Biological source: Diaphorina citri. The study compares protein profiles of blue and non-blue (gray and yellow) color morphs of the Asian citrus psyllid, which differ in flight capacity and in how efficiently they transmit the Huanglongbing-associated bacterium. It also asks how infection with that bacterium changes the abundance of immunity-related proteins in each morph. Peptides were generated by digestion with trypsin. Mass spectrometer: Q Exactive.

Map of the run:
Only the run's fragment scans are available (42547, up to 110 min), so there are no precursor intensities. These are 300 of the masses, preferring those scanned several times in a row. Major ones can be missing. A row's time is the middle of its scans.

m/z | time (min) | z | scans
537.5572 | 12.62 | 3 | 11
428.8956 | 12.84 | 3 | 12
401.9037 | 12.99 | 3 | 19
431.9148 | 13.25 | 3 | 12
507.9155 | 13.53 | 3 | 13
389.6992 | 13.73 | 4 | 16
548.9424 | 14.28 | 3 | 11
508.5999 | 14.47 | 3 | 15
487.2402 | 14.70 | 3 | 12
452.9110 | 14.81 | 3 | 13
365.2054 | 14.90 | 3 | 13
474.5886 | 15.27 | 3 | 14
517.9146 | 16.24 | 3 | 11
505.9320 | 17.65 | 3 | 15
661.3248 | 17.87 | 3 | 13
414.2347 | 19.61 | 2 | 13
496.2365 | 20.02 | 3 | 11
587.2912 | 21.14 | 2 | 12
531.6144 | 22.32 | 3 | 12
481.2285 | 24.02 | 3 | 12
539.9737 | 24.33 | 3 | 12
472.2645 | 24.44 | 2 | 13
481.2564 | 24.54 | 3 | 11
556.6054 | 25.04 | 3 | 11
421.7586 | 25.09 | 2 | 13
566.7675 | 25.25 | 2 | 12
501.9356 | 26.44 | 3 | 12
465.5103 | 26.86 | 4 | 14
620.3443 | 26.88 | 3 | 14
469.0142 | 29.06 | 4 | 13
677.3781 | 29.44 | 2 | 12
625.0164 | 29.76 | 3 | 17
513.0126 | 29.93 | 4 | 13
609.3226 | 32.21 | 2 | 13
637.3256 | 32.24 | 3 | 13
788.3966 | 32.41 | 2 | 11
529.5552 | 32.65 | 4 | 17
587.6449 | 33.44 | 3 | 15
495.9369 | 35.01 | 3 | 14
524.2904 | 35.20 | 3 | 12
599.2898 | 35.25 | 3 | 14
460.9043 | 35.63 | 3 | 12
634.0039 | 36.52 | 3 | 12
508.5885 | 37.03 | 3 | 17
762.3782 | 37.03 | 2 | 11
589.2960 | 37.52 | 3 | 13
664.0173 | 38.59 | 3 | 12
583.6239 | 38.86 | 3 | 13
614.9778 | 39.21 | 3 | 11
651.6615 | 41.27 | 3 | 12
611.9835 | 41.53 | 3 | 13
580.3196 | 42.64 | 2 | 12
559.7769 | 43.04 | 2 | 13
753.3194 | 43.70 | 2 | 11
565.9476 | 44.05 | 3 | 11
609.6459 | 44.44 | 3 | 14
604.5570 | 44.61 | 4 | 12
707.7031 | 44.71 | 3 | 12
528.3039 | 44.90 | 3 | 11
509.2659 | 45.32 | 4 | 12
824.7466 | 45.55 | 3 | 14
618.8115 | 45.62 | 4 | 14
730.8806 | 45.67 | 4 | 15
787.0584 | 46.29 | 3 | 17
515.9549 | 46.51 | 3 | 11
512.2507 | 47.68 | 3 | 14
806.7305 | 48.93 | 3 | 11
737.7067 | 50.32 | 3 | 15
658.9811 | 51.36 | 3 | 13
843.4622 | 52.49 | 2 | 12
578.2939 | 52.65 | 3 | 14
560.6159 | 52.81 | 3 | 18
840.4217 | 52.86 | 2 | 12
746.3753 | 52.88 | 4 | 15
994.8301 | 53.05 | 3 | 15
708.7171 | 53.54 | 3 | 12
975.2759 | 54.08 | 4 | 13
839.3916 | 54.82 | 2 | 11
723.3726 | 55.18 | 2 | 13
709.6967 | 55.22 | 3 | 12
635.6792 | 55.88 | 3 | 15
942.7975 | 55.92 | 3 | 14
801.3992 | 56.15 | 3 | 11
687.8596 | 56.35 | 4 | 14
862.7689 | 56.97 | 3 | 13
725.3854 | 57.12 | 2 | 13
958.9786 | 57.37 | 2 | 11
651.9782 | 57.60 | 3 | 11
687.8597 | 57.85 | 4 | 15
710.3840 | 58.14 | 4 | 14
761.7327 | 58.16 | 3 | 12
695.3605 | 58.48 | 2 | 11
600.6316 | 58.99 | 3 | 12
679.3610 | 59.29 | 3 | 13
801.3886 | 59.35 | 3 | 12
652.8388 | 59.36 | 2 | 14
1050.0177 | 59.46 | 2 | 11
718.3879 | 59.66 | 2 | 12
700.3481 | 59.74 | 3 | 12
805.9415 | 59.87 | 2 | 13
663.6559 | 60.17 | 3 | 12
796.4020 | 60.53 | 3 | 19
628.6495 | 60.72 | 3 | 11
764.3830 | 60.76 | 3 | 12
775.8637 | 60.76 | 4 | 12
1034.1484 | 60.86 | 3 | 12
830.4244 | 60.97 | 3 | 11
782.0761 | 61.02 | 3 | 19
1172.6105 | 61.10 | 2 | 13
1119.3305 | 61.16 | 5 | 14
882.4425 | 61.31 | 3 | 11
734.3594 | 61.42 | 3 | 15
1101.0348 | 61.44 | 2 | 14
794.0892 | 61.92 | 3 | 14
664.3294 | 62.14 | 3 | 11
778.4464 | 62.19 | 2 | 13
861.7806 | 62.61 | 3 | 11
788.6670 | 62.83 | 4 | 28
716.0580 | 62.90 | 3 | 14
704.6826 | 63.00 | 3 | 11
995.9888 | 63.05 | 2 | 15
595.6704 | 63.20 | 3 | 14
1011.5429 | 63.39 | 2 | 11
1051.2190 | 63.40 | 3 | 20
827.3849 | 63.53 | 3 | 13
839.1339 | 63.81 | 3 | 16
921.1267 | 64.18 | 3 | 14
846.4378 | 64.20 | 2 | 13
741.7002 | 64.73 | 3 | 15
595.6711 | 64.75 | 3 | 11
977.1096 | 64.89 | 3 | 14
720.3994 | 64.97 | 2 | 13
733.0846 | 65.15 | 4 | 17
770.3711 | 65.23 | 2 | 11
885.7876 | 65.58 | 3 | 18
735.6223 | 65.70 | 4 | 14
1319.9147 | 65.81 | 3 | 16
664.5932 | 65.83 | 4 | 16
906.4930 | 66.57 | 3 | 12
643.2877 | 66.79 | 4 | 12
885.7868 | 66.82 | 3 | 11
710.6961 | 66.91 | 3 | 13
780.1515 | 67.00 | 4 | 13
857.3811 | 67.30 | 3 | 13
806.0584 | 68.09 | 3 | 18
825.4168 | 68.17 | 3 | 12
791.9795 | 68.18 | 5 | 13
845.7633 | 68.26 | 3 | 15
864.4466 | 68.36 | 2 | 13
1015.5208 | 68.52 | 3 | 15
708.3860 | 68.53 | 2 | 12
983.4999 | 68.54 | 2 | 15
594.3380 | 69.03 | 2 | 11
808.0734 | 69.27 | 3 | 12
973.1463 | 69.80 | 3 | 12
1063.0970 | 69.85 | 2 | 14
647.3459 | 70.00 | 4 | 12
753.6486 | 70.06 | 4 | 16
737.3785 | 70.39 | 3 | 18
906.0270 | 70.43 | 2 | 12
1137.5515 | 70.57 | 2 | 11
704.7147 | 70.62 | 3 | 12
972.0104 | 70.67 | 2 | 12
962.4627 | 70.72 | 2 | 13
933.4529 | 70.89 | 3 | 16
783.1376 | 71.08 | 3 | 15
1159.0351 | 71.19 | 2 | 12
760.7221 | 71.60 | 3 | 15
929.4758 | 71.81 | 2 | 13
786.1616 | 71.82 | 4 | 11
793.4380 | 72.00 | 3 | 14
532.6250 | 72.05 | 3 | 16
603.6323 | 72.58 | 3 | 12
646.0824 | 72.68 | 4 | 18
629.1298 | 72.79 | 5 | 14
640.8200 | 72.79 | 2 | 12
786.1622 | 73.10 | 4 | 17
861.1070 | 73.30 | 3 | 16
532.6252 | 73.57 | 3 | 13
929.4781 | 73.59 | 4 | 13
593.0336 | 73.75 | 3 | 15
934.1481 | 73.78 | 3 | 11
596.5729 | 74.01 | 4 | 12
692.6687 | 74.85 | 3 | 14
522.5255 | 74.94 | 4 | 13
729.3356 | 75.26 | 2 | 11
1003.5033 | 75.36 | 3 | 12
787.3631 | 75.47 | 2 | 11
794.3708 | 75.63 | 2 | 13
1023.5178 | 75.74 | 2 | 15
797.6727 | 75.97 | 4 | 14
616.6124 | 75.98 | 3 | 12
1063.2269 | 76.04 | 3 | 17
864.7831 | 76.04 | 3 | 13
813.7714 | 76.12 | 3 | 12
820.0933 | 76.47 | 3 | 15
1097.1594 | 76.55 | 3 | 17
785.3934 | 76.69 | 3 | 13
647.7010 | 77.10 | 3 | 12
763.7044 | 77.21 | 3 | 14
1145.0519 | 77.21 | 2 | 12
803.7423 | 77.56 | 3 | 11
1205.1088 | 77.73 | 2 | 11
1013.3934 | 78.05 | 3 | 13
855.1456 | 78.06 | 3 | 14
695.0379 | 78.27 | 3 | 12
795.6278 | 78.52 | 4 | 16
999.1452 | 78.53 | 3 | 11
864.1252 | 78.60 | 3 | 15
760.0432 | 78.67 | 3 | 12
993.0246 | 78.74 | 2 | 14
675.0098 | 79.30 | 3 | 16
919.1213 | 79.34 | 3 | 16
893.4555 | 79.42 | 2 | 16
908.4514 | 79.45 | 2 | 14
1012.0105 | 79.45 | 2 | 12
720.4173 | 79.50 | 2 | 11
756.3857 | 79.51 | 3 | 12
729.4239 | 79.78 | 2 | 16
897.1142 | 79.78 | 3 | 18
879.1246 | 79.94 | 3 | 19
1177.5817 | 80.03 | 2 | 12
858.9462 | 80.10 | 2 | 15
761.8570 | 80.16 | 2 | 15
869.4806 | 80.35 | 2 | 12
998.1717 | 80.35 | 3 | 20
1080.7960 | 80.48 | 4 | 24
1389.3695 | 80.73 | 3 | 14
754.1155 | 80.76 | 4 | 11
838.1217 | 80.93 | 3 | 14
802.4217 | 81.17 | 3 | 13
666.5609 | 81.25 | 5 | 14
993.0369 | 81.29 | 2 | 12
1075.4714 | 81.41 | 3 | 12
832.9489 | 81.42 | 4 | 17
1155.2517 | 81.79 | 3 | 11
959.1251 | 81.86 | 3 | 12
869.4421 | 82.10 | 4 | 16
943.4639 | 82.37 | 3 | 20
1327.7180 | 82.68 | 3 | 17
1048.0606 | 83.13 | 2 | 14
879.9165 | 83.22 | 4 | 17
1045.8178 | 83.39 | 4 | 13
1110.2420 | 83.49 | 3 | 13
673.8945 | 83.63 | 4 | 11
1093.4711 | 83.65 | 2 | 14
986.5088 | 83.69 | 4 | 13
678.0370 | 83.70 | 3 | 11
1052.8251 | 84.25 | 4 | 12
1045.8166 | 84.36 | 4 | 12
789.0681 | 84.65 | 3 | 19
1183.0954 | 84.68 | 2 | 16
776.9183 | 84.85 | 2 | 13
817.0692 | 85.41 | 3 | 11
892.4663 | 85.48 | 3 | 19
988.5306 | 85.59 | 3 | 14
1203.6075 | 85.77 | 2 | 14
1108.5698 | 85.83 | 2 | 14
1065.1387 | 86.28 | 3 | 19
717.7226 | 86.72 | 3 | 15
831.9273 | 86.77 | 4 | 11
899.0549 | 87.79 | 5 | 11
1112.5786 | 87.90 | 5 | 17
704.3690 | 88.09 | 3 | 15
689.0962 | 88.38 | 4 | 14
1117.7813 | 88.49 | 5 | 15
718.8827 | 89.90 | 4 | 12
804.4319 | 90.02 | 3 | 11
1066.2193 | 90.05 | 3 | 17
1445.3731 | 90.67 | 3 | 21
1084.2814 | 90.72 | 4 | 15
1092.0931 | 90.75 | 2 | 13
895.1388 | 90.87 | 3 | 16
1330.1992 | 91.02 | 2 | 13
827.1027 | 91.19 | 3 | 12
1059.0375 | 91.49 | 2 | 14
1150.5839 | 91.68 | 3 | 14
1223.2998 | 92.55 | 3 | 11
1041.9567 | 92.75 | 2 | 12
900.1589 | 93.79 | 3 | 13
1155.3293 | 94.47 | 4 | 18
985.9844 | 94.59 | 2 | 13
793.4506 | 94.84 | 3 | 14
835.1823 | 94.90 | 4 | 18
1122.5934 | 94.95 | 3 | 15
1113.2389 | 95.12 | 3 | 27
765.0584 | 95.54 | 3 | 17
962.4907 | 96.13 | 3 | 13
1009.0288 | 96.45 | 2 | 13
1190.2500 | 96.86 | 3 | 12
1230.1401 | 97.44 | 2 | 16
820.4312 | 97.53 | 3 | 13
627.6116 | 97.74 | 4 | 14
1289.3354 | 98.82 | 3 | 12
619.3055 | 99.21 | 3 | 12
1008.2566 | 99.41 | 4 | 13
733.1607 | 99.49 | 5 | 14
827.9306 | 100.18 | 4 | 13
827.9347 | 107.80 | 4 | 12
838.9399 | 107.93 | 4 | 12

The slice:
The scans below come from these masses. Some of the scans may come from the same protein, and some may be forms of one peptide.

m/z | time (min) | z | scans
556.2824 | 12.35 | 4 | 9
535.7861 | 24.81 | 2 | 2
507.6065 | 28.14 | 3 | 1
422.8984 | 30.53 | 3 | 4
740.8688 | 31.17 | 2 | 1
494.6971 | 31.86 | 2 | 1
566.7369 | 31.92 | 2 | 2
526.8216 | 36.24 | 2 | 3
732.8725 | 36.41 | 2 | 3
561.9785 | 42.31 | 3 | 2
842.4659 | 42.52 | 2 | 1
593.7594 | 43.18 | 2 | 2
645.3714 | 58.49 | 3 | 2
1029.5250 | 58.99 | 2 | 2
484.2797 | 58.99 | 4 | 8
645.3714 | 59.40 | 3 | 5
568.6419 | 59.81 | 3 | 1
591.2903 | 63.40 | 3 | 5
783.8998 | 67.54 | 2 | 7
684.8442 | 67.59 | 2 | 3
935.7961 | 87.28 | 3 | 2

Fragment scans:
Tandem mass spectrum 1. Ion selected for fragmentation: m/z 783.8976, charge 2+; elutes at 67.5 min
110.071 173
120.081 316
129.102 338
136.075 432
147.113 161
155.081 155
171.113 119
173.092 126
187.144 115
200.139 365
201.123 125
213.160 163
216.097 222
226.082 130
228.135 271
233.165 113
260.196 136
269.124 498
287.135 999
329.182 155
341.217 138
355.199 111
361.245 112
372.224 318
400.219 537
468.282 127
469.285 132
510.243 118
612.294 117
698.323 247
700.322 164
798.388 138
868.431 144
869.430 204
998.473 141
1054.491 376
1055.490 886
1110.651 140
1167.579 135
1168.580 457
Peak labels: 129.102 y1-H2O, 147.113 y1, 155.081 b2-H2O, 173.092 b2, 260.196 y2, 269.124 b3-H2O, 287.135 b3, 329.182 TNL internal, 341.217 NLL internal, 361.245 y3, 372.224 a4, 400.219 b4, 510.243 y4, 698.323 y6, 868.431 y8, 1054.491 y10, 1167.579 y11
Best match: ATNLLGEAVSTC[+45.9877]TLK
Confidence: 99%
Source protein: LOW QUALITY PROTEIN: titin (LOC103524768, A0A3Q0IN52)

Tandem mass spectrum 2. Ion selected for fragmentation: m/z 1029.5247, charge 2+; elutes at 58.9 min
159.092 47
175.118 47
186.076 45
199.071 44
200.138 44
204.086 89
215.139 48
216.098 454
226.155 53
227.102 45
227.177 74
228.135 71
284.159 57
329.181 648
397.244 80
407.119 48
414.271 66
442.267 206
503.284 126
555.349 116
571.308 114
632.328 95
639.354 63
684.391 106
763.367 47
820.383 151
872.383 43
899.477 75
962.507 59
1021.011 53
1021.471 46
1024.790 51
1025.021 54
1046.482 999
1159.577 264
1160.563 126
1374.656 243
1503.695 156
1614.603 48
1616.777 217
Peak labels: 199.071 b2-NH3, 200.138 NL-CO internal, 216.098 b2, 227.102 PE internal, 227.177 LI internal, 228.135 NL internal, 329.181 b3, 414.271 a4, 442.267 b4, 503.284 y5, 555.349 b5, 632.328 y6, 684.391 b6, 763.367 y7, 820.383 y8, 899.477 b8, 1021.011 p-NH3++, 1046.482 y10, 1159.577 y11, 1374.656 y13, 1503.695 y14, 1616.777 y15
Best match: TNLILESQLPEGMEGGLEK
Confidence: 99%
Source protein: LOW QUALITY PROTEIN: titin (LOC103524768, A0A3Q0IN52)

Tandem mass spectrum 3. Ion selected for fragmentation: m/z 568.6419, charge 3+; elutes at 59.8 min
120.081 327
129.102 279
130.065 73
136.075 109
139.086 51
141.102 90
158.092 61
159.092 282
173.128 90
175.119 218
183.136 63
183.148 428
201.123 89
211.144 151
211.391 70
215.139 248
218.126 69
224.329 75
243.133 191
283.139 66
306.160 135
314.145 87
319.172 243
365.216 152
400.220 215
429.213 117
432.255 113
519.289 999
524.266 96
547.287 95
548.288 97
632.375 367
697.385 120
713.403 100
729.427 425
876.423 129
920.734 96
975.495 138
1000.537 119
Peak labels: 120.081 immonium F, 158.092 y1-NH3, 159.092 immonium W, 173.128 LS-CO internal, 175.119 y1, 183.148 PL-CO internal, 201.123 LS internal, 211.144 PL internal, 215.139 a2, 243.133 b2, 319.172 y3, 365.216 y7++, 400.220 KN[+0.9840]GV internal, 429.213 b3, 432.255 y4, 519.289 y5, 632.375 y6, 729.427 y7, 876.423 b7, 975.495 b8, 1000.537 y10
Best match: IEWFKN[+0.9840]GVPLSLGSR
Confidence: 95%
Source protein: LOW QUALITY PROTEIN: titin (LOC103524768, A0A3Q0IN52)

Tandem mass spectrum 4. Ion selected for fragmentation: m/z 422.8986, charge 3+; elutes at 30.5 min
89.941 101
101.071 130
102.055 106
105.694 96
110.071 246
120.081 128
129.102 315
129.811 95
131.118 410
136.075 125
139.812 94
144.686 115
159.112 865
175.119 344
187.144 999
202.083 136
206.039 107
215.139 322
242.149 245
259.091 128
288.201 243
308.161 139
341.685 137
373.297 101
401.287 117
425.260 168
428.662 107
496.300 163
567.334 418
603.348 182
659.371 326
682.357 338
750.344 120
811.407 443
Peak labels: 101.071 immonium Q, 102.055 immonium E, 110.071 immonium H, 175.119 y1, 242.149 b2, 288.201 y2, 341.685 y6++, 425.260 y3, 496.300 y4, 567.334 y5, 682.357 y6, 811.407 y7
Best match: IQTLEDAAHLR
Confidence: 99%
Source protein: LOW QUALITY PROTEIN: titin (LOC103524768, A0A3Q0IN52)

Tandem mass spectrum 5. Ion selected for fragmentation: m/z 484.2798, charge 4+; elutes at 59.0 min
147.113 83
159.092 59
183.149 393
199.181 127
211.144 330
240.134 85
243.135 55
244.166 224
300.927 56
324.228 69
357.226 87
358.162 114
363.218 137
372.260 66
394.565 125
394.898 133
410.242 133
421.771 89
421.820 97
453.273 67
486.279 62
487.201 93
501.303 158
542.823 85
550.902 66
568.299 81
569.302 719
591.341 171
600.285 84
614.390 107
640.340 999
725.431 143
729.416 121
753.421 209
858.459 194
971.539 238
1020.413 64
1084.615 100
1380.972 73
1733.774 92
Peak labels: 147.113 y1, 183.149 LP-CO internal, 211.144 LP internal, 243.135 IE internal, 244.166 y2, 324.228 LPL internal, 357.226 b3, 358.162 IED internal, 372.260 y3, 394.565 y10+++, 394.898 y10+++ iso1, 453.273 PLIE internal, 486.279 y8++, 487.201 EDLE internal, 501.303 y4, 542.823 y9++, 568.299 PLIED internal, 569.302 b5, 591.341 y10++, 614.390 y5, 640.340 b6, 725.431 a7, 729.416 y6, 753.421 b7, 858.459 y7, 971.539 y8, 1084.615 y9
Best match: SLRPDALPLIEDLEKPK
Confidence: 99%
Source protein: LOW QUALITY PROTEIN: titin (LOC103524768, A0A3Q0IN52)

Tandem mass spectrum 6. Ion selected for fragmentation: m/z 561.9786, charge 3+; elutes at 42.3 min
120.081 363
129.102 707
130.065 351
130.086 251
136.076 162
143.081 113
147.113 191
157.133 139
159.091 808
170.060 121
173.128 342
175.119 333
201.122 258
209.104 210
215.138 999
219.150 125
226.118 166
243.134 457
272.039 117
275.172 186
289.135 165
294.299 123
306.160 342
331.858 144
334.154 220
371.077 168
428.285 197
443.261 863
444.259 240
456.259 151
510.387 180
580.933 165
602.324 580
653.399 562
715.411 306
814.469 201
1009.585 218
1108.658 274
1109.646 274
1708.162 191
Peak labels: 120.081 immonium F, 129.102 y1-H2O, 130.086 y1-NH3, 147.113 y1, 159.091 immonium W, 201.122 y2-NH3, 215.138 a2, 226.118 PAG internal, 243.134 b2, 275.172 y3, 306.160 WF-CO internal, 334.154 WF internal, 443.261 y5, 456.259 VNNK internal, 653.399 y7, 1009.585 y10
Best match: IEWFVNNKPLPAGAK
Confidence: 99%
Source protein: LOW QUALITY PROTEIN: titin (LOC103524768, A0A3Q0IN52)

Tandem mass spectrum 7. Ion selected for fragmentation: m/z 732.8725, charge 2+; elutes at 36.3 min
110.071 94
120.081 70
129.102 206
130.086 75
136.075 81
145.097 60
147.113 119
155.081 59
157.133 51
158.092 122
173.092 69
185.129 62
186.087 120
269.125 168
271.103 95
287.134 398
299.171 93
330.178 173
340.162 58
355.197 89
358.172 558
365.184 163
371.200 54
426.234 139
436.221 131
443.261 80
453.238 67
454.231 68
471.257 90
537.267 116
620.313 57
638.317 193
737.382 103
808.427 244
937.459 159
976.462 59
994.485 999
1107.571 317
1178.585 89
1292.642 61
Peak labels: 129.102 y1-H2O, 130.086 y1-NH3, 145.097 a2, 147.113 y1, 155.081 b2-H2O, 157.133 AL-CO internal, 158.092 NA-CO internal, 173.092 b2, 185.129 AL internal, 186.087 NA internal, 269.125 b3-H2O, 287.134 b3, 299.171 NAL internal, 330.178 a4, 340.162 b4-H2O, 358.172 b4, 365.184 y3, 436.221 y4, 443.261 a5, 453.238 b5-H2O, 454.231 b5-NH3, 471.257 b5, 537.267 y5, 620.313 y6-H2O, 638.317 y6, 737.382 y7, 808.427 y8, 937.459 y9, 976.462 y10-H2O, 994.485 y10, 1107.571 y11, 1292.642 y13
Best match: ATNALGEAVTTASMK
Confidence: 99%
Source protein: LOW QUALITY PROTEIN: titin (LOC103524768, A0A3Q0IN52)

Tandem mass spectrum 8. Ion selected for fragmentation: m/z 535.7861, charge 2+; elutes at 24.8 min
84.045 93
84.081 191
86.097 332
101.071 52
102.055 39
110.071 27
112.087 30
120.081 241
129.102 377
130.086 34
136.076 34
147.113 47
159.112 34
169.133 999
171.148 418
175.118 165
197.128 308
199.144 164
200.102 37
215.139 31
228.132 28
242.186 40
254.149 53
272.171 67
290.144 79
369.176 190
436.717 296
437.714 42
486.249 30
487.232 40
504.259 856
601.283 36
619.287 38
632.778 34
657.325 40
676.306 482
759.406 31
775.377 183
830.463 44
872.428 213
Peak labels: 112.087 immonium R-NH3, 169.133 VP-CO internal, 171.148 a2, 175.118 y1, 197.128 VP internal, 199.144 b2, 254.149 PVG internal, 369.176 PVGD internal, 436.717 y8++, 486.249 y9++, 487.232 y4-NH3, 504.259 y4, 619.287 y5, 676.306 y6, 775.377 y7, 872.428 y8
Best match: VVPVGDPTMR
Confidence: 99%
Source protein: LOW QUALITY PROTEIN: titin (LOC103524768, A0A3Q0IN52)

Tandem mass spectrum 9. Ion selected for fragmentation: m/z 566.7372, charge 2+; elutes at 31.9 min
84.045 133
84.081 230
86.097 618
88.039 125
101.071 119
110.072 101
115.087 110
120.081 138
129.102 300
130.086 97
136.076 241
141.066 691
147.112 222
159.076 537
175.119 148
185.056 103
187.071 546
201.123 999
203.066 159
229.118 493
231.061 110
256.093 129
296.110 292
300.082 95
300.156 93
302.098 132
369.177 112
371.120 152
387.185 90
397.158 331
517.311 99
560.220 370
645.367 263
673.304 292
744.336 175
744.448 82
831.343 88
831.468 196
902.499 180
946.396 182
Peak labels: 84.081 immonium K-NH3, 86.097 immonium L/I, 88.039 immonium D, 129.102 y1-H2O, 130.086 y1-NH3, 136.076 immonium Y, 147.112 y1, 159.076 a2, 185.056 DS-H2O internal, 187.071 b2, 203.066 DS internal, 231.061 DD internal, 296.110 y2, 302.098 b3, 371.120 b4-H2O, 397.158 y3, 560.220 y4, 673.304 y5, 744.336 y6, 946.396 y8
Best match: ADDSAIYTC[+45.9877]K
Confidence: 99%
Source protein: LOW QUALITY PROTEIN: titin (LOC103524768, A0A3Q0IN52)
Likely interfering peptide: DLASVQTLQR [z=2] - 175.119 y1, 229.118 b2, 300.156 b3, 387.185 b4, 517.311 y4, 645.367 y5, 831.468 y7, 902.499 y8

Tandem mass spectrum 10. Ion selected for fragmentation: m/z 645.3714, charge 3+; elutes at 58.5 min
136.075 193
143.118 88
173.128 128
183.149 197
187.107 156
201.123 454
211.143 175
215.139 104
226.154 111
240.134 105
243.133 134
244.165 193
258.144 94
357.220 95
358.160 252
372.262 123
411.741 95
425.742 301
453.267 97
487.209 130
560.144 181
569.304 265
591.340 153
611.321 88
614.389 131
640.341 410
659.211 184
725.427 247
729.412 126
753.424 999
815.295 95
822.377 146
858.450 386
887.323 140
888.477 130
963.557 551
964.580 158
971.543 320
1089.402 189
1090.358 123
Same neutral mass as scan 5, at another charge. Shared peaks include scan 5's b7, y2, y3, y5, y6, y7, y8 and y10++.
Peak labels: 173.128 a2, 183.149 LP-CO internal, 201.123 b2, 211.143 LP internal, 215.139 IE-CO internal, 226.154 y2-H2O, 240.134 EK-H2O internal, 243.133 IE internal, 244.165 y2, 258.144 EK internal, 357.220 b3, 358.160 IED internal, 372.262 y3, 425.742 b8++, 453.267 PLIE internal, 569.304 b5, 591.340 y10++, 614.389 y5, 640.341 b6, 725.427 a7, 729.412 y6, 753.424 b7, 858.450 y7, 963.557 b9, 971.543 y8
Best match: SLRPDALPLIEDLEKPK
Confidence: 99%
Source protein: LOW QUALITY PROTEIN: titin (LOC103524768, A0A3Q0IN52)

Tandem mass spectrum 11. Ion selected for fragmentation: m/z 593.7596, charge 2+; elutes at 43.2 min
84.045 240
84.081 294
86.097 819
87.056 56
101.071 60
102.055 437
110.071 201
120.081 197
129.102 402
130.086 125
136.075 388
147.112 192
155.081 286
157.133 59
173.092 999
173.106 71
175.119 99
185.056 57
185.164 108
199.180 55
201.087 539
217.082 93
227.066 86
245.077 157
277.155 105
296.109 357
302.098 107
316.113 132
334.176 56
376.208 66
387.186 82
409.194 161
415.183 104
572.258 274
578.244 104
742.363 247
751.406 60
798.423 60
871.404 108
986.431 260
Peak labels: 84.045 immonium E-H2O, 84.081 immonium K-NH3, 86.097 immonium L/I, 102.055 immonium E, 129.102 y1-H2O, 130.086 y1-NH3, 136.075 immonium Y, 147.112 y1, 173.092 a2, 201.087 b2, 217.082 ED-CO internal, 227.066 ED-H2O internal, 245.077 ED internal, 277.155 IY internal, 296.109 y2, 302.098 DEG internal, 316.113 b3, 334.176 GIY internal, 409.194 y3, 415.183 DEGI internal, 572.258 y4, 742.363 y6, 871.404 y7, 986.431 y8
Best match: AEDEGIYIC[+45.9877]K
Confidence: 99%
Source protein: LOW QUALITY PROTEIN: titin (LOC103524768, A0A3Q0IN52)

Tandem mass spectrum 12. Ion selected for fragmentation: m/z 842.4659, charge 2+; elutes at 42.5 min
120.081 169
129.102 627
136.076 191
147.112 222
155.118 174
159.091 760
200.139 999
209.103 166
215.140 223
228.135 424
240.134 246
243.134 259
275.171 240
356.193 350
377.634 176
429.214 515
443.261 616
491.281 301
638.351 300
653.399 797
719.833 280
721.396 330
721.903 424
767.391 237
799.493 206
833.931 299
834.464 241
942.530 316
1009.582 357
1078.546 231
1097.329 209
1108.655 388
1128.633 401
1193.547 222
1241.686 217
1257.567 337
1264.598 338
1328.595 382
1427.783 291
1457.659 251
Same neutral mass as scan 6, in a different charge state and at about the same time. The peaks in common include that scan's b2, y1, y3, y5, y7 and y10.
Peak labels: 120.081 immonium F, 129.102 y1-H2O, 147.112 y1, 159.091 immonium W, 200.139 y2-H2O, 215.140 a2, 243.134 b2, 275.171 y3, 429.214 b3, 443.261 y5, 653.399 y7, 721.396 y13++, 721.903 y13++ iso1, 1009.582 y10, 1108.655 y11
Best match: IEWFVNNKPLPAGAK
Confidence: 99%
Source protein: LOW QUALITY PROTEIN: titin (LOC103524768, A0A3Q0IN52)

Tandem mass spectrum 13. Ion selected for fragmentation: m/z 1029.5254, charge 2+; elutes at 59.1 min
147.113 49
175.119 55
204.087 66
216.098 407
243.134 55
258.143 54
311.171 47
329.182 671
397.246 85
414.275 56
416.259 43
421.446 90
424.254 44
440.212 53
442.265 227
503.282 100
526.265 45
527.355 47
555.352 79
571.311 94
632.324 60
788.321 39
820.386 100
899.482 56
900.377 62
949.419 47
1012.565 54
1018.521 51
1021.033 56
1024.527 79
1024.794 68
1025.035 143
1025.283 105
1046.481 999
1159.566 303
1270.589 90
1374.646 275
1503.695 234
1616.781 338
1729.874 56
The same precursor as scan 2 and at about the same time. The peaks in common include that scan's y5, y6, y8, y10, y11, y13, y14 and y15.
Peak labels: 147.113 y1, 216.098 b2, 243.134 LE internal, 258.143 y2-H2O, 311.171 b3-H2O, 329.182 b3, 424.254 b4-H2O, 442.265 b4, 503.282 y5, 527.355 a5, 555.352 b5, 632.324 y6, 820.386 y8, 899.482 b8, 949.419 y9, 1012.565 b9, 1046.481 y10, 1159.566 y11, 1270.589 y12-NH3, 1374.646 y13, 1503.695 y14, 1616.781 y15, 1729.874 y16
Best match: TNLILESQLPEGMEGGLEK
Confidence: 99%
Source protein: LOW QUALITY PROTEIN: titin (LOC103524768, A0A3Q0IN52)

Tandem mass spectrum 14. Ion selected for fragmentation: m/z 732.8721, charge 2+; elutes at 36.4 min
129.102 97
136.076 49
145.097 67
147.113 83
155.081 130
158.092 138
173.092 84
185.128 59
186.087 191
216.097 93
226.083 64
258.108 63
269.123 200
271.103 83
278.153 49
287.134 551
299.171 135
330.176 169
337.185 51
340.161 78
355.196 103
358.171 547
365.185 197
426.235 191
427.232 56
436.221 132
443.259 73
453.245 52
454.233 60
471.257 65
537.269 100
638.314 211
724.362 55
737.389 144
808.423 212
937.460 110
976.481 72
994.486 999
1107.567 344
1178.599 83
Same precursor as scan 7 and at about the same time. Recurring here: that scan's y4, y5, y6, y7, y8, y9, y10 and y11.
Peak labels: 129.102 y1-H2O, 145.097 a2, 147.113 y1, 155.081 b2-H2O, 158.092 NA-CO internal, 173.092 b2, 185.128 AL internal, 186.087 NA internal, 216.097 TN internal, 258.108 GEA internal, 269.123 b3-H2O, 278.153 y2, 287.134 b3, 299.171 NAL internal, 330.176 a4, 340.161 b4-H2O, 358.171 b4, 365.185 y3, 436.221 y4, 443.259 a5, 453.245 b5-H2O, 454.233 b5-NH3, 471.257 b5, 537.269 y5, 638.314 y6, 724.362 p-NH3++, 737.389 y7, 808.423 y8, 937.460 y9, 976.481 y10-H2O, 994.486 y10, 1107.567 y11, 1178.599 y12
Best match: ATNALGEAVTTASMK
Confidence: 99%
Source protein: LOW QUALITY PROTEIN: titin (LOC103524768, A0A3Q0IN52)

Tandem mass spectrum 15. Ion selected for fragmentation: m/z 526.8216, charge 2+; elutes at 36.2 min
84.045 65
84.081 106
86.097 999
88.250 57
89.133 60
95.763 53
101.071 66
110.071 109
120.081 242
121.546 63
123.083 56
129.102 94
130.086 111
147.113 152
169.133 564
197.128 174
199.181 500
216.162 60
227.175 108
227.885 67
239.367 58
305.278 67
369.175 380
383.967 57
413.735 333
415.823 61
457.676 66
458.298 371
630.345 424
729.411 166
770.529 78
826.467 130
Peak labels: 84.081 immonium K-NH3, 86.097 immonium L/I, 129.102 y1-H2O, 130.086 y1-NH3, 147.113 y1, 169.133 PV-CO internal, 197.128 PV internal, 199.181 a2, 227.175 b2, 369.175 PVGD internal, 413.735 y8++, 458.298 y4, 630.345 y6, 729.411 y7, 826.467 y8
Best match: LIPVGDPTLK
Confidence: 99%
Source protein: LOW QUALITY PROTEIN: titin (LOC103524768, A0A3Q0IN52)

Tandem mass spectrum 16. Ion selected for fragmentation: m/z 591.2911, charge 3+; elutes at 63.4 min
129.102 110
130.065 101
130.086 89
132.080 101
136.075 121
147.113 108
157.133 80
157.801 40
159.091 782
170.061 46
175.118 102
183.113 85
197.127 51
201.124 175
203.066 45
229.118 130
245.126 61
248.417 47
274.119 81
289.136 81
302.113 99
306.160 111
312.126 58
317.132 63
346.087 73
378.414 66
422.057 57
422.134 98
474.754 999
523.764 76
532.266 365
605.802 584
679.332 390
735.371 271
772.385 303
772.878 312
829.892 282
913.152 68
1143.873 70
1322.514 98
Peak labels: 159.091 immonium W, 175.118 y1, 201.124 a2, 229.118 b2, 245.126 y2-NH3, 274.119 DW-CO internal, 302.113 DW internal, 474.754 y9++, 523.764 y10-NH3++, 532.266 y10++, 605.802 y11++, 679.332 y12++, 735.371 y7, 772.385 y13++, 829.892 y14++
Best match: IDWFFN[+0.9840]GRPFATGSR
Confidence: 99%
Source protein: LOW QUALITY PROTEIN: titin (LOC103524768, A0A3Q0IN52)

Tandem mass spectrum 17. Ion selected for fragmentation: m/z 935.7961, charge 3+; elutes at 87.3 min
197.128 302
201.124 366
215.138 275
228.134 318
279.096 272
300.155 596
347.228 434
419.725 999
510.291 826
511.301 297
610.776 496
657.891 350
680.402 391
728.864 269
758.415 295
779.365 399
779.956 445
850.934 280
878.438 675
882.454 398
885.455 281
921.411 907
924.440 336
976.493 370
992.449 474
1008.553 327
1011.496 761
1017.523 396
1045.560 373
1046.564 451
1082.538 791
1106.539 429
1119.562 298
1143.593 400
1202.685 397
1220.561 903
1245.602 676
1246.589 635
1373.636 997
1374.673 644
Peak labels: 201.124 TV internal, 228.134 VGA internal, 300.155 ALD internal, 347.228 y3, 510.291 y4, 610.776 b11++, 680.402 y6, 850.934 y16++, 882.454 y8, 921.411 b8, 992.449 b9, 1011.496 y9, 1082.538 y10, 1220.561 b11, 1245.602 y11, 1373.636 y13
Best match: TTHDFGYVALDIVGAYAEDSGIYTVK
Confidence: 90%
Source protein: LOW QUALITY PROTEIN: titin (LOC103524768, A0A3Q0IN52)

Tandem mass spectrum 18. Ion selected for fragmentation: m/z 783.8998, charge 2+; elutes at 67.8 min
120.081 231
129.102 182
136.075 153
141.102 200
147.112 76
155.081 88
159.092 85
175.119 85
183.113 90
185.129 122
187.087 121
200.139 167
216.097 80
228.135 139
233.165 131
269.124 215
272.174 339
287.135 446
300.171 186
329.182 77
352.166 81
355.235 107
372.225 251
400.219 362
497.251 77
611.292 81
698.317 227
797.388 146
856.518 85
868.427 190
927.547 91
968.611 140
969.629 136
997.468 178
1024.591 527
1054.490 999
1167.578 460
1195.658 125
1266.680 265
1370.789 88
Same precursor as scan 1 and at about the same time. The peaks in common include scan 1's b3, b4, y1, y6, y8, y10 and y11.
Peak labels: 129.102 y1-H2O, 147.112 y1, 155.081 b2-H2O, 200.139 NL-CO internal, 216.097 TN internal, 228.135 NL internal, 269.124 b3-H2O, 287.135 b3, 329.182 TNL internal, 372.225 a4, 400.219 b4, 611.292 y5, 698.317 y6, 797.388 y7, 868.427 y8, 997.468 y9, 1054.490 y10, 1167.578 y11
Best match: ATNLLGEAVSTC[+45.9877]TLK
Confidence: 99%
Source protein: LOW QUALITY PROTEIN: titin (LOC103524768, A0A3Q0IN52)

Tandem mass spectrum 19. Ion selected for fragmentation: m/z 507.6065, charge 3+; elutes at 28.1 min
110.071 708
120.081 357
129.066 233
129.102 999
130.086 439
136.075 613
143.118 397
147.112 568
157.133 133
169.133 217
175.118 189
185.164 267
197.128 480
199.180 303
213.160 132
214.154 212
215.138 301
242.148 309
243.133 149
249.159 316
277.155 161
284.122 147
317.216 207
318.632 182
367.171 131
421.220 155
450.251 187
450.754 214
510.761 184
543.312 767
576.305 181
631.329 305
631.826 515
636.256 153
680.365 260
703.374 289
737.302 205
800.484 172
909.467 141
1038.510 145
Peak labels: 110.071 immonium H, 129.066 b2, 129.102 y1-H2O, 130.086 y1-NH3, 147.112 y1, 214.154 a3, 215.138 LE-CO internal, 242.148 b3, 243.133 LE internal, 284.122 PEG internal, 317.216 y3, 367.171 TQH internal, 510.761 y9-H2O++, 543.312 y5, 576.305 y10++, 631.329 y11-H2O++, 631.826 y11-NH3++, 680.365 y6, 909.467 y8, 1038.510 y9
Best match: AGLQLETQHPEGLK
Confidence: 99%
Source protein: LOW QUALITY PROTEIN: titin (LOC103524768, A0A3Q0IN52)

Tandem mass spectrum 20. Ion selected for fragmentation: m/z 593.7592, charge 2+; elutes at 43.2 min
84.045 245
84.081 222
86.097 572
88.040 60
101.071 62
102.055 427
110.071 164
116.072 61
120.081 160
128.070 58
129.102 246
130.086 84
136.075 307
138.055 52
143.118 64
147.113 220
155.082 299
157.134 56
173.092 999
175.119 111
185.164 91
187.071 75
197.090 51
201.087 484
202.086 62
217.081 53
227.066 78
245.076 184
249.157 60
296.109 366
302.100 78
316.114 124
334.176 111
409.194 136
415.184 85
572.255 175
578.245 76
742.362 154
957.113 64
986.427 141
Same precursor as scan 11 and at about the same time. The peaks in common include scan 11's b2, b3, y1, y2, y3, y4, y6 and y8.
Peak labels: 84.045 immonium E-H2O, 84.081 immonium K-NH3, 86.097 immonium L/I, 88.040 immonium D, 102.055 immonium E, 129.102 y1-H2O, 130.086 y1-NH3, 136.075 immonium Y, 147.113 y1, 173.092 a2, 187.071 EG internal, 201.087 b2, 217.081 ED-CO internal, 227.066 ED-H2O internal, 245.076 ED internal, 296.109 y2, 302.100 DEG internal, 316.114 b3, 334.176 GIY internal, 409.194 y3, 415.184 DEGI internal, 572.255 y4, 742.362 y6, 986.427 y8
Best match: AEDEGIYIC[+45.9877]K
Confidence: 99%
Source protein: LOW QUALITY PROTEIN: titin (LOC103524768, A0A3Q0IN52)

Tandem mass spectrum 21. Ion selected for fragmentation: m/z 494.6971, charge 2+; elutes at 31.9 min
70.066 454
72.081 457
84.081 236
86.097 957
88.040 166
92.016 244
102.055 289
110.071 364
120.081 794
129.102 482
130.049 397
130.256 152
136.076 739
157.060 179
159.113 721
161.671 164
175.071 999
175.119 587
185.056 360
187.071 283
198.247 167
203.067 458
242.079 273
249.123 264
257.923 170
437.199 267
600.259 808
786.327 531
Peak labels: 86.097 immonium L/I, 88.040 a1, 102.055 immonium E, 136.076 immonium Y, 175.071 a2, 175.119 y1, 185.056 b2-H2O, 187.071 GE internal, 203.067 b2, 242.079 b3-H2O, 437.199 y3, 600.259 y4, 786.327 y6
Best match: DSGEYIC[+45.9877]R
Confidence: 50%
Runners-up: DSGEYLC[+45.9877]R (confidence 50%)
Mass alone cannot separate the I and L versions.
Source protein: LOW QUALITY PROTEIN: titin (LOC103524768, A0A3Q0IN52)

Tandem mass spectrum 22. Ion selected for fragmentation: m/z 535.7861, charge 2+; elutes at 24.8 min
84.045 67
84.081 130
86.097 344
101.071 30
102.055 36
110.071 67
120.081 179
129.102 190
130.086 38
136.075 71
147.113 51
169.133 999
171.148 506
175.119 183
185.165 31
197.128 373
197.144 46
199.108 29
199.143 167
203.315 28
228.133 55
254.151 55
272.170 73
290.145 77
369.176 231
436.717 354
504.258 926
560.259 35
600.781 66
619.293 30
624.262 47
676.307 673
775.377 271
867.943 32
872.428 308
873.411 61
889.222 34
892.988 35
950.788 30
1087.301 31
The same precursor as scan 8 and at about the same time. Shared peaks include that scan's b2, y1, y4, y6, y7, y8 and y8++.
Peak labels: 169.133 VP-CO internal, 171.148 a2, 175.119 y1, 197.128 VP internal, 199.108 PT internal, 199.143 b2, 254.151 PVG internal, 369.176 PVGD internal, 436.717 y8++, 504.258 y4, 676.307 y6, 775.377 y7, 872.428 y8
Best match: VVPVGDPTMR
Confidence: 99%
Source protein: LOW QUALITY PROTEIN: titin (LOC103524768, A0A3Q0IN52)

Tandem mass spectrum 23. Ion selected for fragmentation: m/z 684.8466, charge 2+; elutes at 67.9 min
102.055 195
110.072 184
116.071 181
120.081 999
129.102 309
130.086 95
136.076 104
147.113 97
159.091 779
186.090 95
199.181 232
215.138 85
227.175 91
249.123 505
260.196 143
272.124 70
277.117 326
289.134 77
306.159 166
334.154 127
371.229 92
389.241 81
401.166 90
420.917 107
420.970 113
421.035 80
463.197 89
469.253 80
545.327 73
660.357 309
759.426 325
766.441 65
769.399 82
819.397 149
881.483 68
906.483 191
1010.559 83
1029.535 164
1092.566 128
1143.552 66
Peak labels: 102.055 immonium E, 120.081 immonium F, 129.102 y1-H2O, 130.086 y1-NH3, 147.113 y1, 159.091 immonium W, 249.123 a2, 260.196 y2, 272.124 VN[+0.9840]G internal, 277.117 b2, 306.159 WF-CO internal, 334.154 WF internal, 371.229 y3-H2O, 389.241 y3, 401.166 N[+0.9840]GVE internal, 463.197 b3, 545.327 y5, 660.357 y6, 759.426 y7, 906.483 y8, 1092.566 y9
Best match: FEWFVN[+0.9840]GVELK
Confidence: 99%
Source protein: LOW QUALITY PROTEIN: titin (LOC103524768, A0A3Q0IN52)

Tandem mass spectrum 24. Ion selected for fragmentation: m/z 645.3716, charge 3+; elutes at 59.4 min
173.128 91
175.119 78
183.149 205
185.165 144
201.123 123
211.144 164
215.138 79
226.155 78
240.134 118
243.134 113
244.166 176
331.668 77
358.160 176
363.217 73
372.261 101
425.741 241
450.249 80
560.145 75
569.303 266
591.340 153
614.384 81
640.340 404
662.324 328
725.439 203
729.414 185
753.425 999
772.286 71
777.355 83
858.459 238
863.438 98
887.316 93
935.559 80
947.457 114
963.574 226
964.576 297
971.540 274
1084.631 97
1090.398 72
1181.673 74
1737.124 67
Same precursor as scan 10. The peaks in common include scan 10's b9, y2, y3, y5, y6, y7, y8 and y10++.
Peak labels: 173.128 a2, 183.149 LP-CO internal, 201.123 b2, 211.144 LP internal, 215.138 IE-CO internal, 226.155 y2-H2O, 243.134 IE internal, 244.166 y2, 358.160 IED internal, 372.261 y3, 425.741 b8++, 569.303 b5, 591.340 y10++, 614.384 y5, 640.340 b6, 729.414 y6, 753.425 b7, 858.459 y7, 963.574 b9, 971.540 y8, 1084.631 y9, 1181.673 y10
Best match: SLRPDALPLIEDLEKPK
Confidence: 99%
Source protein: LOW QUALITY PROTEIN: titin (LOC103524768, A0A3Q0IN52)

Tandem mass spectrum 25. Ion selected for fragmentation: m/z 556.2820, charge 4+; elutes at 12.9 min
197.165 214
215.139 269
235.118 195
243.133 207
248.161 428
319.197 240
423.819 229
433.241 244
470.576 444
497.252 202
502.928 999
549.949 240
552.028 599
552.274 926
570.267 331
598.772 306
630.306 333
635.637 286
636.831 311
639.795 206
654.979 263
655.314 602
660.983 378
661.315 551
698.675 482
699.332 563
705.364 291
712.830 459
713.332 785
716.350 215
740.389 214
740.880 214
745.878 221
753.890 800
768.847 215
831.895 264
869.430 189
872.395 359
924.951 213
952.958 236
Peak labels: 215.139 LE-CO internal, 235.118 b4-NH3++, 243.133 LE internal, 248.161 y2, 319.197 y3, 433.241 y4, 470.576 y12+++, 502.928 y13+++, 552.028 p-NH3++++, 552.274 p-NH3++++ iso1, 636.831 y11++, 660.983 y17+++, 661.315 y17+++ iso1, 698.675 y18+++, 705.364 y12++, 716.350 b6, 753.890 y13++
Best match: KLEDTEPHKRPEVDDNATK
Confidence: 90%
Source protein: LOW QUALITY PROTEIN: titin (LOC103524768, A0A3Q0IN52)

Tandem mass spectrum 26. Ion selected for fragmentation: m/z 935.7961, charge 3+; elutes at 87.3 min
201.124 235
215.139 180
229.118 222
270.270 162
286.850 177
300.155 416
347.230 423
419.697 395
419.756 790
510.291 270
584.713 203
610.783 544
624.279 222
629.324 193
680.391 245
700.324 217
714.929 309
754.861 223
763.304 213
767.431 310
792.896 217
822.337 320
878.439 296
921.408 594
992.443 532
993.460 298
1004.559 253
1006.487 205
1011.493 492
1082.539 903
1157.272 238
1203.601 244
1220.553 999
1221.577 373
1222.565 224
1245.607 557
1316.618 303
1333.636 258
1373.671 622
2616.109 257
The same precursor as scan 17 and at about the same time. Recurring here: that scan's b11, b11++, y3, y4, y6, y9, y10 and y11.
Peak labels: 201.124 TV internal, 229.118 LD internal, 300.155 ALD internal, 347.230 y3, 510.291 y4, 610.783 b11++, 680.391 y6, 767.431 y7, 822.337 b7, 921.408 b8, 992.443 b9, 1011.493 y9, 1082.539 y10, 1220.553 b11, 1245.607 y11, 1316.618 y12, 1333.636 b12, 1373.671 y13
Best match: TTHDFGYVALDIVGAYAEDSGIYTVK
Confidence: 99%
Source protein: LOW QUALITY PROTEIN: titin (LOC103524768, A0A3Q0IN52)

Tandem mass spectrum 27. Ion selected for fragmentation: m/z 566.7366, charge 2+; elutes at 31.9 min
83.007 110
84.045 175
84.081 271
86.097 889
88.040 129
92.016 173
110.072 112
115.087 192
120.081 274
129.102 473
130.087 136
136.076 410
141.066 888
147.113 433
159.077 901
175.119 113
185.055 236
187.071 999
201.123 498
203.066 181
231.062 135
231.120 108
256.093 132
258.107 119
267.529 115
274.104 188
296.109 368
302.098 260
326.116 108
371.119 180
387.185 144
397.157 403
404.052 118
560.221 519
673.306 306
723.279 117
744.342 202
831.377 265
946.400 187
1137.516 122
Same precursor as scan 9 and at about the same time. Recurring here: that scan's b3, y1, y2, y3, y4, y5, y6 and y8.
Peak labels: 84.081 immonium K-NH3, 86.097 immonium L/I, 88.040 immonium D, 129.102 y1-H2O, 130.087 y1-NH3, 136.076 immonium Y, 147.113 y1, 159.077 a2, 185.055 DS-H2O internal, 187.071 b2, 203.066 DS internal, 231.062 DD internal, 274.104 a3, 296.109 y2, 302.098 b3, 371.119 b4-H2O, 387.185 DSAI internal, 397.157 y3, 560.221 y4, 673.306 y5, 744.342 y6, 831.377 y7, 946.400 y8
Best match: ADDSAIYTC[+45.9877]K
Confidence: 99%
Source protein: LOW QUALITY PROTEIN: titin (LOC103524768, A0A3Q0IN52)

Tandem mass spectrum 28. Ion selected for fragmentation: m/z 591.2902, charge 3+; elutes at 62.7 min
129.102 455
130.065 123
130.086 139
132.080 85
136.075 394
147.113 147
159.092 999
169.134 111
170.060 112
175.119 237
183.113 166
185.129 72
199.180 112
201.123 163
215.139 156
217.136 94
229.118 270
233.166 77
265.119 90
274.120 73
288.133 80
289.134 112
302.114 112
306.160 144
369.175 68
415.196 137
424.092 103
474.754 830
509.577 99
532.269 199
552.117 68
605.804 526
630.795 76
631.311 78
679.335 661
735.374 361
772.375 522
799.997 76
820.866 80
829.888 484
Same precursor as scan 16. Recurring here: that scan's y1, y7, y9++, y10++, y11++, y12++, y13++ and y14++.
Peak labels: 159.092 immonium W, 175.119 y1, 201.123 a2, 229.118 b2, 274.120 DW-CO internal, 302.114 DW internal, 415.196 b3, 474.754 y9++, 532.269 y10++, 605.804 y11++, 679.335 y12++, 735.374 y7, 772.375 y13++, 829.888 y14++
Best match: IDWFFN[+0.9840]GRPFATGSR
Confidence: 99%
Source protein: LOW QUALITY PROTEIN: titin (LOC103524768, A0A3Q0IN52)

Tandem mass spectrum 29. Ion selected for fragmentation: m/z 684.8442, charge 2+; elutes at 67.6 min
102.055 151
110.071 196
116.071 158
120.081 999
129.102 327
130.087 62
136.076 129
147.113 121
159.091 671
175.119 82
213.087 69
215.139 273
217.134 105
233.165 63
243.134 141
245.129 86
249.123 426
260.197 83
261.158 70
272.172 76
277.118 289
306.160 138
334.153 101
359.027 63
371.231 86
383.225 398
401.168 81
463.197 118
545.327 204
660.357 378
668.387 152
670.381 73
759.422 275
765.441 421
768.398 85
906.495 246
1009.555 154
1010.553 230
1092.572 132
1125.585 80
The same precursor as scan 23 and at about the same time. Shared peaks include that scan's b3, y1, y2, y5, y6, y7, y8 and y9.
Peak labels: 102.055 immonium E, 120.081 immonium F, 129.102 y1-H2O, 130.087 y1-NH3, 147.113 y1, 159.091 immonium W, 215.139 EL-CO internal, 243.134 EL internal, 249.123 a2, 260.197 y2, 277.118 b2, 306.160 WF-CO internal, 334.153 WF internal, 371.231 y3-H2O, 401.168 N[+0.9840]GVE internal, 463.197 b3, 545.327 y5, 660.357 y6, 759.422 y7, 906.495 y8, 1092.572 y9
Best match: FEWFVN[+0.9840]GVELK
Confidence: 99%
Source protein: LOW QUALITY PROTEIN: titin (LOC103524768, A0A3Q0IN52)

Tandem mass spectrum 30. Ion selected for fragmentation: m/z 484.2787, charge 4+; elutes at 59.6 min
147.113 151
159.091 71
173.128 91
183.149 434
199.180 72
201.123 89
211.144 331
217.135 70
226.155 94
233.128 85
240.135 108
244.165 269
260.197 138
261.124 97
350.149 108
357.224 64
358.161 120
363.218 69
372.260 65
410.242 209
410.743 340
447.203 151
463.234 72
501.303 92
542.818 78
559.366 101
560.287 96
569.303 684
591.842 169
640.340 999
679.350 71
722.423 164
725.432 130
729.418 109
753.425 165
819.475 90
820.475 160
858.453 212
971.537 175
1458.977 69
Same precursor as scan 5. The peaks in common include scan 5's y1, y2, y3, y4, y6, y7, y8 and y9++.
Peak labels: 147.113 y1, 173.128 a2, 183.149 LP-CO internal, 201.123 b2, 211.144 LP internal, 226.155 y2-H2O, 244.165 y2, 357.224 b3, 358.161 IED internal, 372.260 y3, 501.303 y4, 542.818 y9++, 569.303 b5, 640.340 b6, 725.432 a7, 729.418 y6, 753.425 b7, 858.453 y7, 971.537 y8
Best match: SLRPDALPLIEDLEKPK
Confidence: 99%
Source protein: LOW QUALITY PROTEIN: titin (LOC103524768, A0A3Q0IN52)

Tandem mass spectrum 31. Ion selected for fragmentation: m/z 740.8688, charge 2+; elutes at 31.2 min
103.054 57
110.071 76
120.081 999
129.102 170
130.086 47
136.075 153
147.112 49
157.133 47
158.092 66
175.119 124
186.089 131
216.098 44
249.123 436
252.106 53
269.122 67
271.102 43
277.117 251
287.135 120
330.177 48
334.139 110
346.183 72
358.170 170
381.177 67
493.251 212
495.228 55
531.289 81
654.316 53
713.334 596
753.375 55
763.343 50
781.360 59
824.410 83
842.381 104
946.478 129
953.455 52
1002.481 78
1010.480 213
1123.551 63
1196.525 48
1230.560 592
Compared with scan 7, the neutral mass is about 15.99 Da heavier. Shared peaks include scan 7's b3, b4 and y1. Moved by the same mass: that scan's y3 to 381.177, y6 to 654.316, y7 to 753.375, y8 to 824.410, y9 to 953.455.
Peak labels: 129.102 y1-H2O, 130.086 y1-NH3, 147.112 y1, 269.122 b3-H2O, 277.117 y2-NH3, 287.135 b3, 330.177 a4, 358.170 b4, 381.177 y3, 654.316 y6, 753.375 y7, 824.410 y8, 946.478 y10-CH4SO, 953.455 y9, 1010.480 y10, 1123.551 y11
Best match: ATNALGEAVTTASM[+15.9949]K
Confidence: 99%
Source protein: LOW QUALITY PROTEIN: titin (LOC103524768, A0A3Q0IN52)

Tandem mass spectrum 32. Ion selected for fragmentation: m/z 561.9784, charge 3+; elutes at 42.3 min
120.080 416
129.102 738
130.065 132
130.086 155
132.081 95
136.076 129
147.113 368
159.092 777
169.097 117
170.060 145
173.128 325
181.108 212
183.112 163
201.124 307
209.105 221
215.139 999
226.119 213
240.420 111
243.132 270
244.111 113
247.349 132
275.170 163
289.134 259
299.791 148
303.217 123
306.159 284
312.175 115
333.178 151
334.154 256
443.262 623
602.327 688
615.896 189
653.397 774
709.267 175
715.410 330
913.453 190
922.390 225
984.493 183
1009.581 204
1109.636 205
The same precursor as scan 6 and at about the same time. Recurring here: that scan's b2, y1, y3, y5, y7 and y10.
Peak labels: 120.080 immonium F, 129.102 y1-H2O, 130.086 y1-NH3, 147.113 y1, 159.092 immonium W, 169.097 PA internal, 201.124 y2-NH3, 215.139 a2, 226.119 PAG internal, 243.132 b2, 275.170 y3, 306.159 WF-CO internal, 334.154 WF internal, 443.262 y5, 653.397 y7, 1009.581 y10
Best match: IEWFVNNKPLPAGAK
Confidence: 90%
Source protein: LOW QUALITY PROTEIN: titin (LOC103524768, A0A3Q0IN52)

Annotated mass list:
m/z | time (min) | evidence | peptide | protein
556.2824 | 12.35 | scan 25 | KLEDTEPHKRPEVDDNATK | LOW QUALITY PROTEIN: titin (A0A3Q0IN52)
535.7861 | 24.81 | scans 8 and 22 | VVPVGDPTMR | LOW QUALITY PROTEIN: titin (A0A3Q0IN52)
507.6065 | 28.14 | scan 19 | AGLQLETQHPEGLK | LOW QUALITY PROTEIN: titin (A0A3Q0IN52)
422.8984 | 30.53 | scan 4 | IQTLEDAAHLR | LOW QUALITY PROTEIN: titin (A0A3Q0IN52)
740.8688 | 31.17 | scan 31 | ATNALGEAVTTASM[+15.9949]K | LOW QUALITY PROTEIN: titin (A0A3Q0IN52)
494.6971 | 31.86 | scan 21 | DSGEYIC[+45.9877]R (I or L uncertain) | LOW QUALITY PROTEIN: titin (A0A3Q0IN52)
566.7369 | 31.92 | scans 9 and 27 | ADDSAIYTC[+45.9877]K | LOW QUALITY PROTEIN: titin (A0A3Q0IN52)
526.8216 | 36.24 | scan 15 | LIPVGDPTLK | LOW QUALITY PROTEIN: titin (A0A3Q0IN52)
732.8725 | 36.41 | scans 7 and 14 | ATNALGEAVTTASMK | LOW QUALITY PROTEIN: titin (A0A3Q0IN52)
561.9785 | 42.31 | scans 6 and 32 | IEWFVNNKPLPAGAK | LOW QUALITY PROTEIN: titin (A0A3Q0IN52)
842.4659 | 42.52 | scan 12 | IEWFVNNKPLPAGAK | LOW QUALITY PROTEIN: titin (A0A3Q0IN52)
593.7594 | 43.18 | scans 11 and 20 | AEDEGIYIC[+45.9877]K | LOW QUALITY PROTEIN: titin (A0A3Q0IN52)
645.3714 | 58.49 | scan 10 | SLRPDALPLIEDLEKPK | LOW QUALITY PROTEIN: titin (A0A3Q0IN52)
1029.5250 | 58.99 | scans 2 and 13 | TNLILESQLPEGMEGGLEK | LOW QUALITY PROTEIN: titin (A0A3Q0IN52)
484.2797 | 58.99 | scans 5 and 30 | SLRPDALPLIEDLEKPK | LOW QUALITY PROTEIN: titin (A0A3Q0IN52)
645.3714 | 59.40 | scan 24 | SLRPDALPLIEDLEKPK | LOW QUALITY PROTEIN: titin (A0A3Q0IN52)
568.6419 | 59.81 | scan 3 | IEWFKN[+0.9840]GVPLSLGSR | LOW QUALITY PROTEIN: titin (A0A3Q0IN52)
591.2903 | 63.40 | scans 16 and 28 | IDWFFN[+0.9840]GRPFATGSR | LOW QUALITY PROTEIN: titin (A0A3Q0IN52)
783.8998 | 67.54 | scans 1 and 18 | ATNLLGEAVSTC[+45.9877]TLK | LOW QUALITY PROTEIN: titin (A0A3Q0IN52)
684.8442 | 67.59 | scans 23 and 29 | FEWFVN[+0.9840]GVELK | LOW QUALITY PROTEIN: titin (A0A3Q0IN52)
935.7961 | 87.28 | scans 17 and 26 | TTHDFGYVALDIVGAYAEDSGIYTVK | LOW QUALITY PROTEIN: titin (A0A3Q0IN52)

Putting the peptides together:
- Scans 1, 2, 3, 4, 5, 6, 7, 8, 9, 10, 11, 12, 13, 14, 15, 16, 17, 18, 19, 20, 21, 22, 23, 24, 25, 26, 27, 28, 29, 30, 31 and 32: 17 peptides of LOW QUALITY PROTEIN: titin (LOC103524768, A0A3Q0IN52). These scans cover residues 2353-2371, 2398-2407, 2441-2465, 2470-2483, 2530-2550, 2674-2688, 2707-2731, 2742-2758, 2805-2819, 2822-2847, 3099-3113, 3134-3141 and 3217-3246 of its 4619 residues.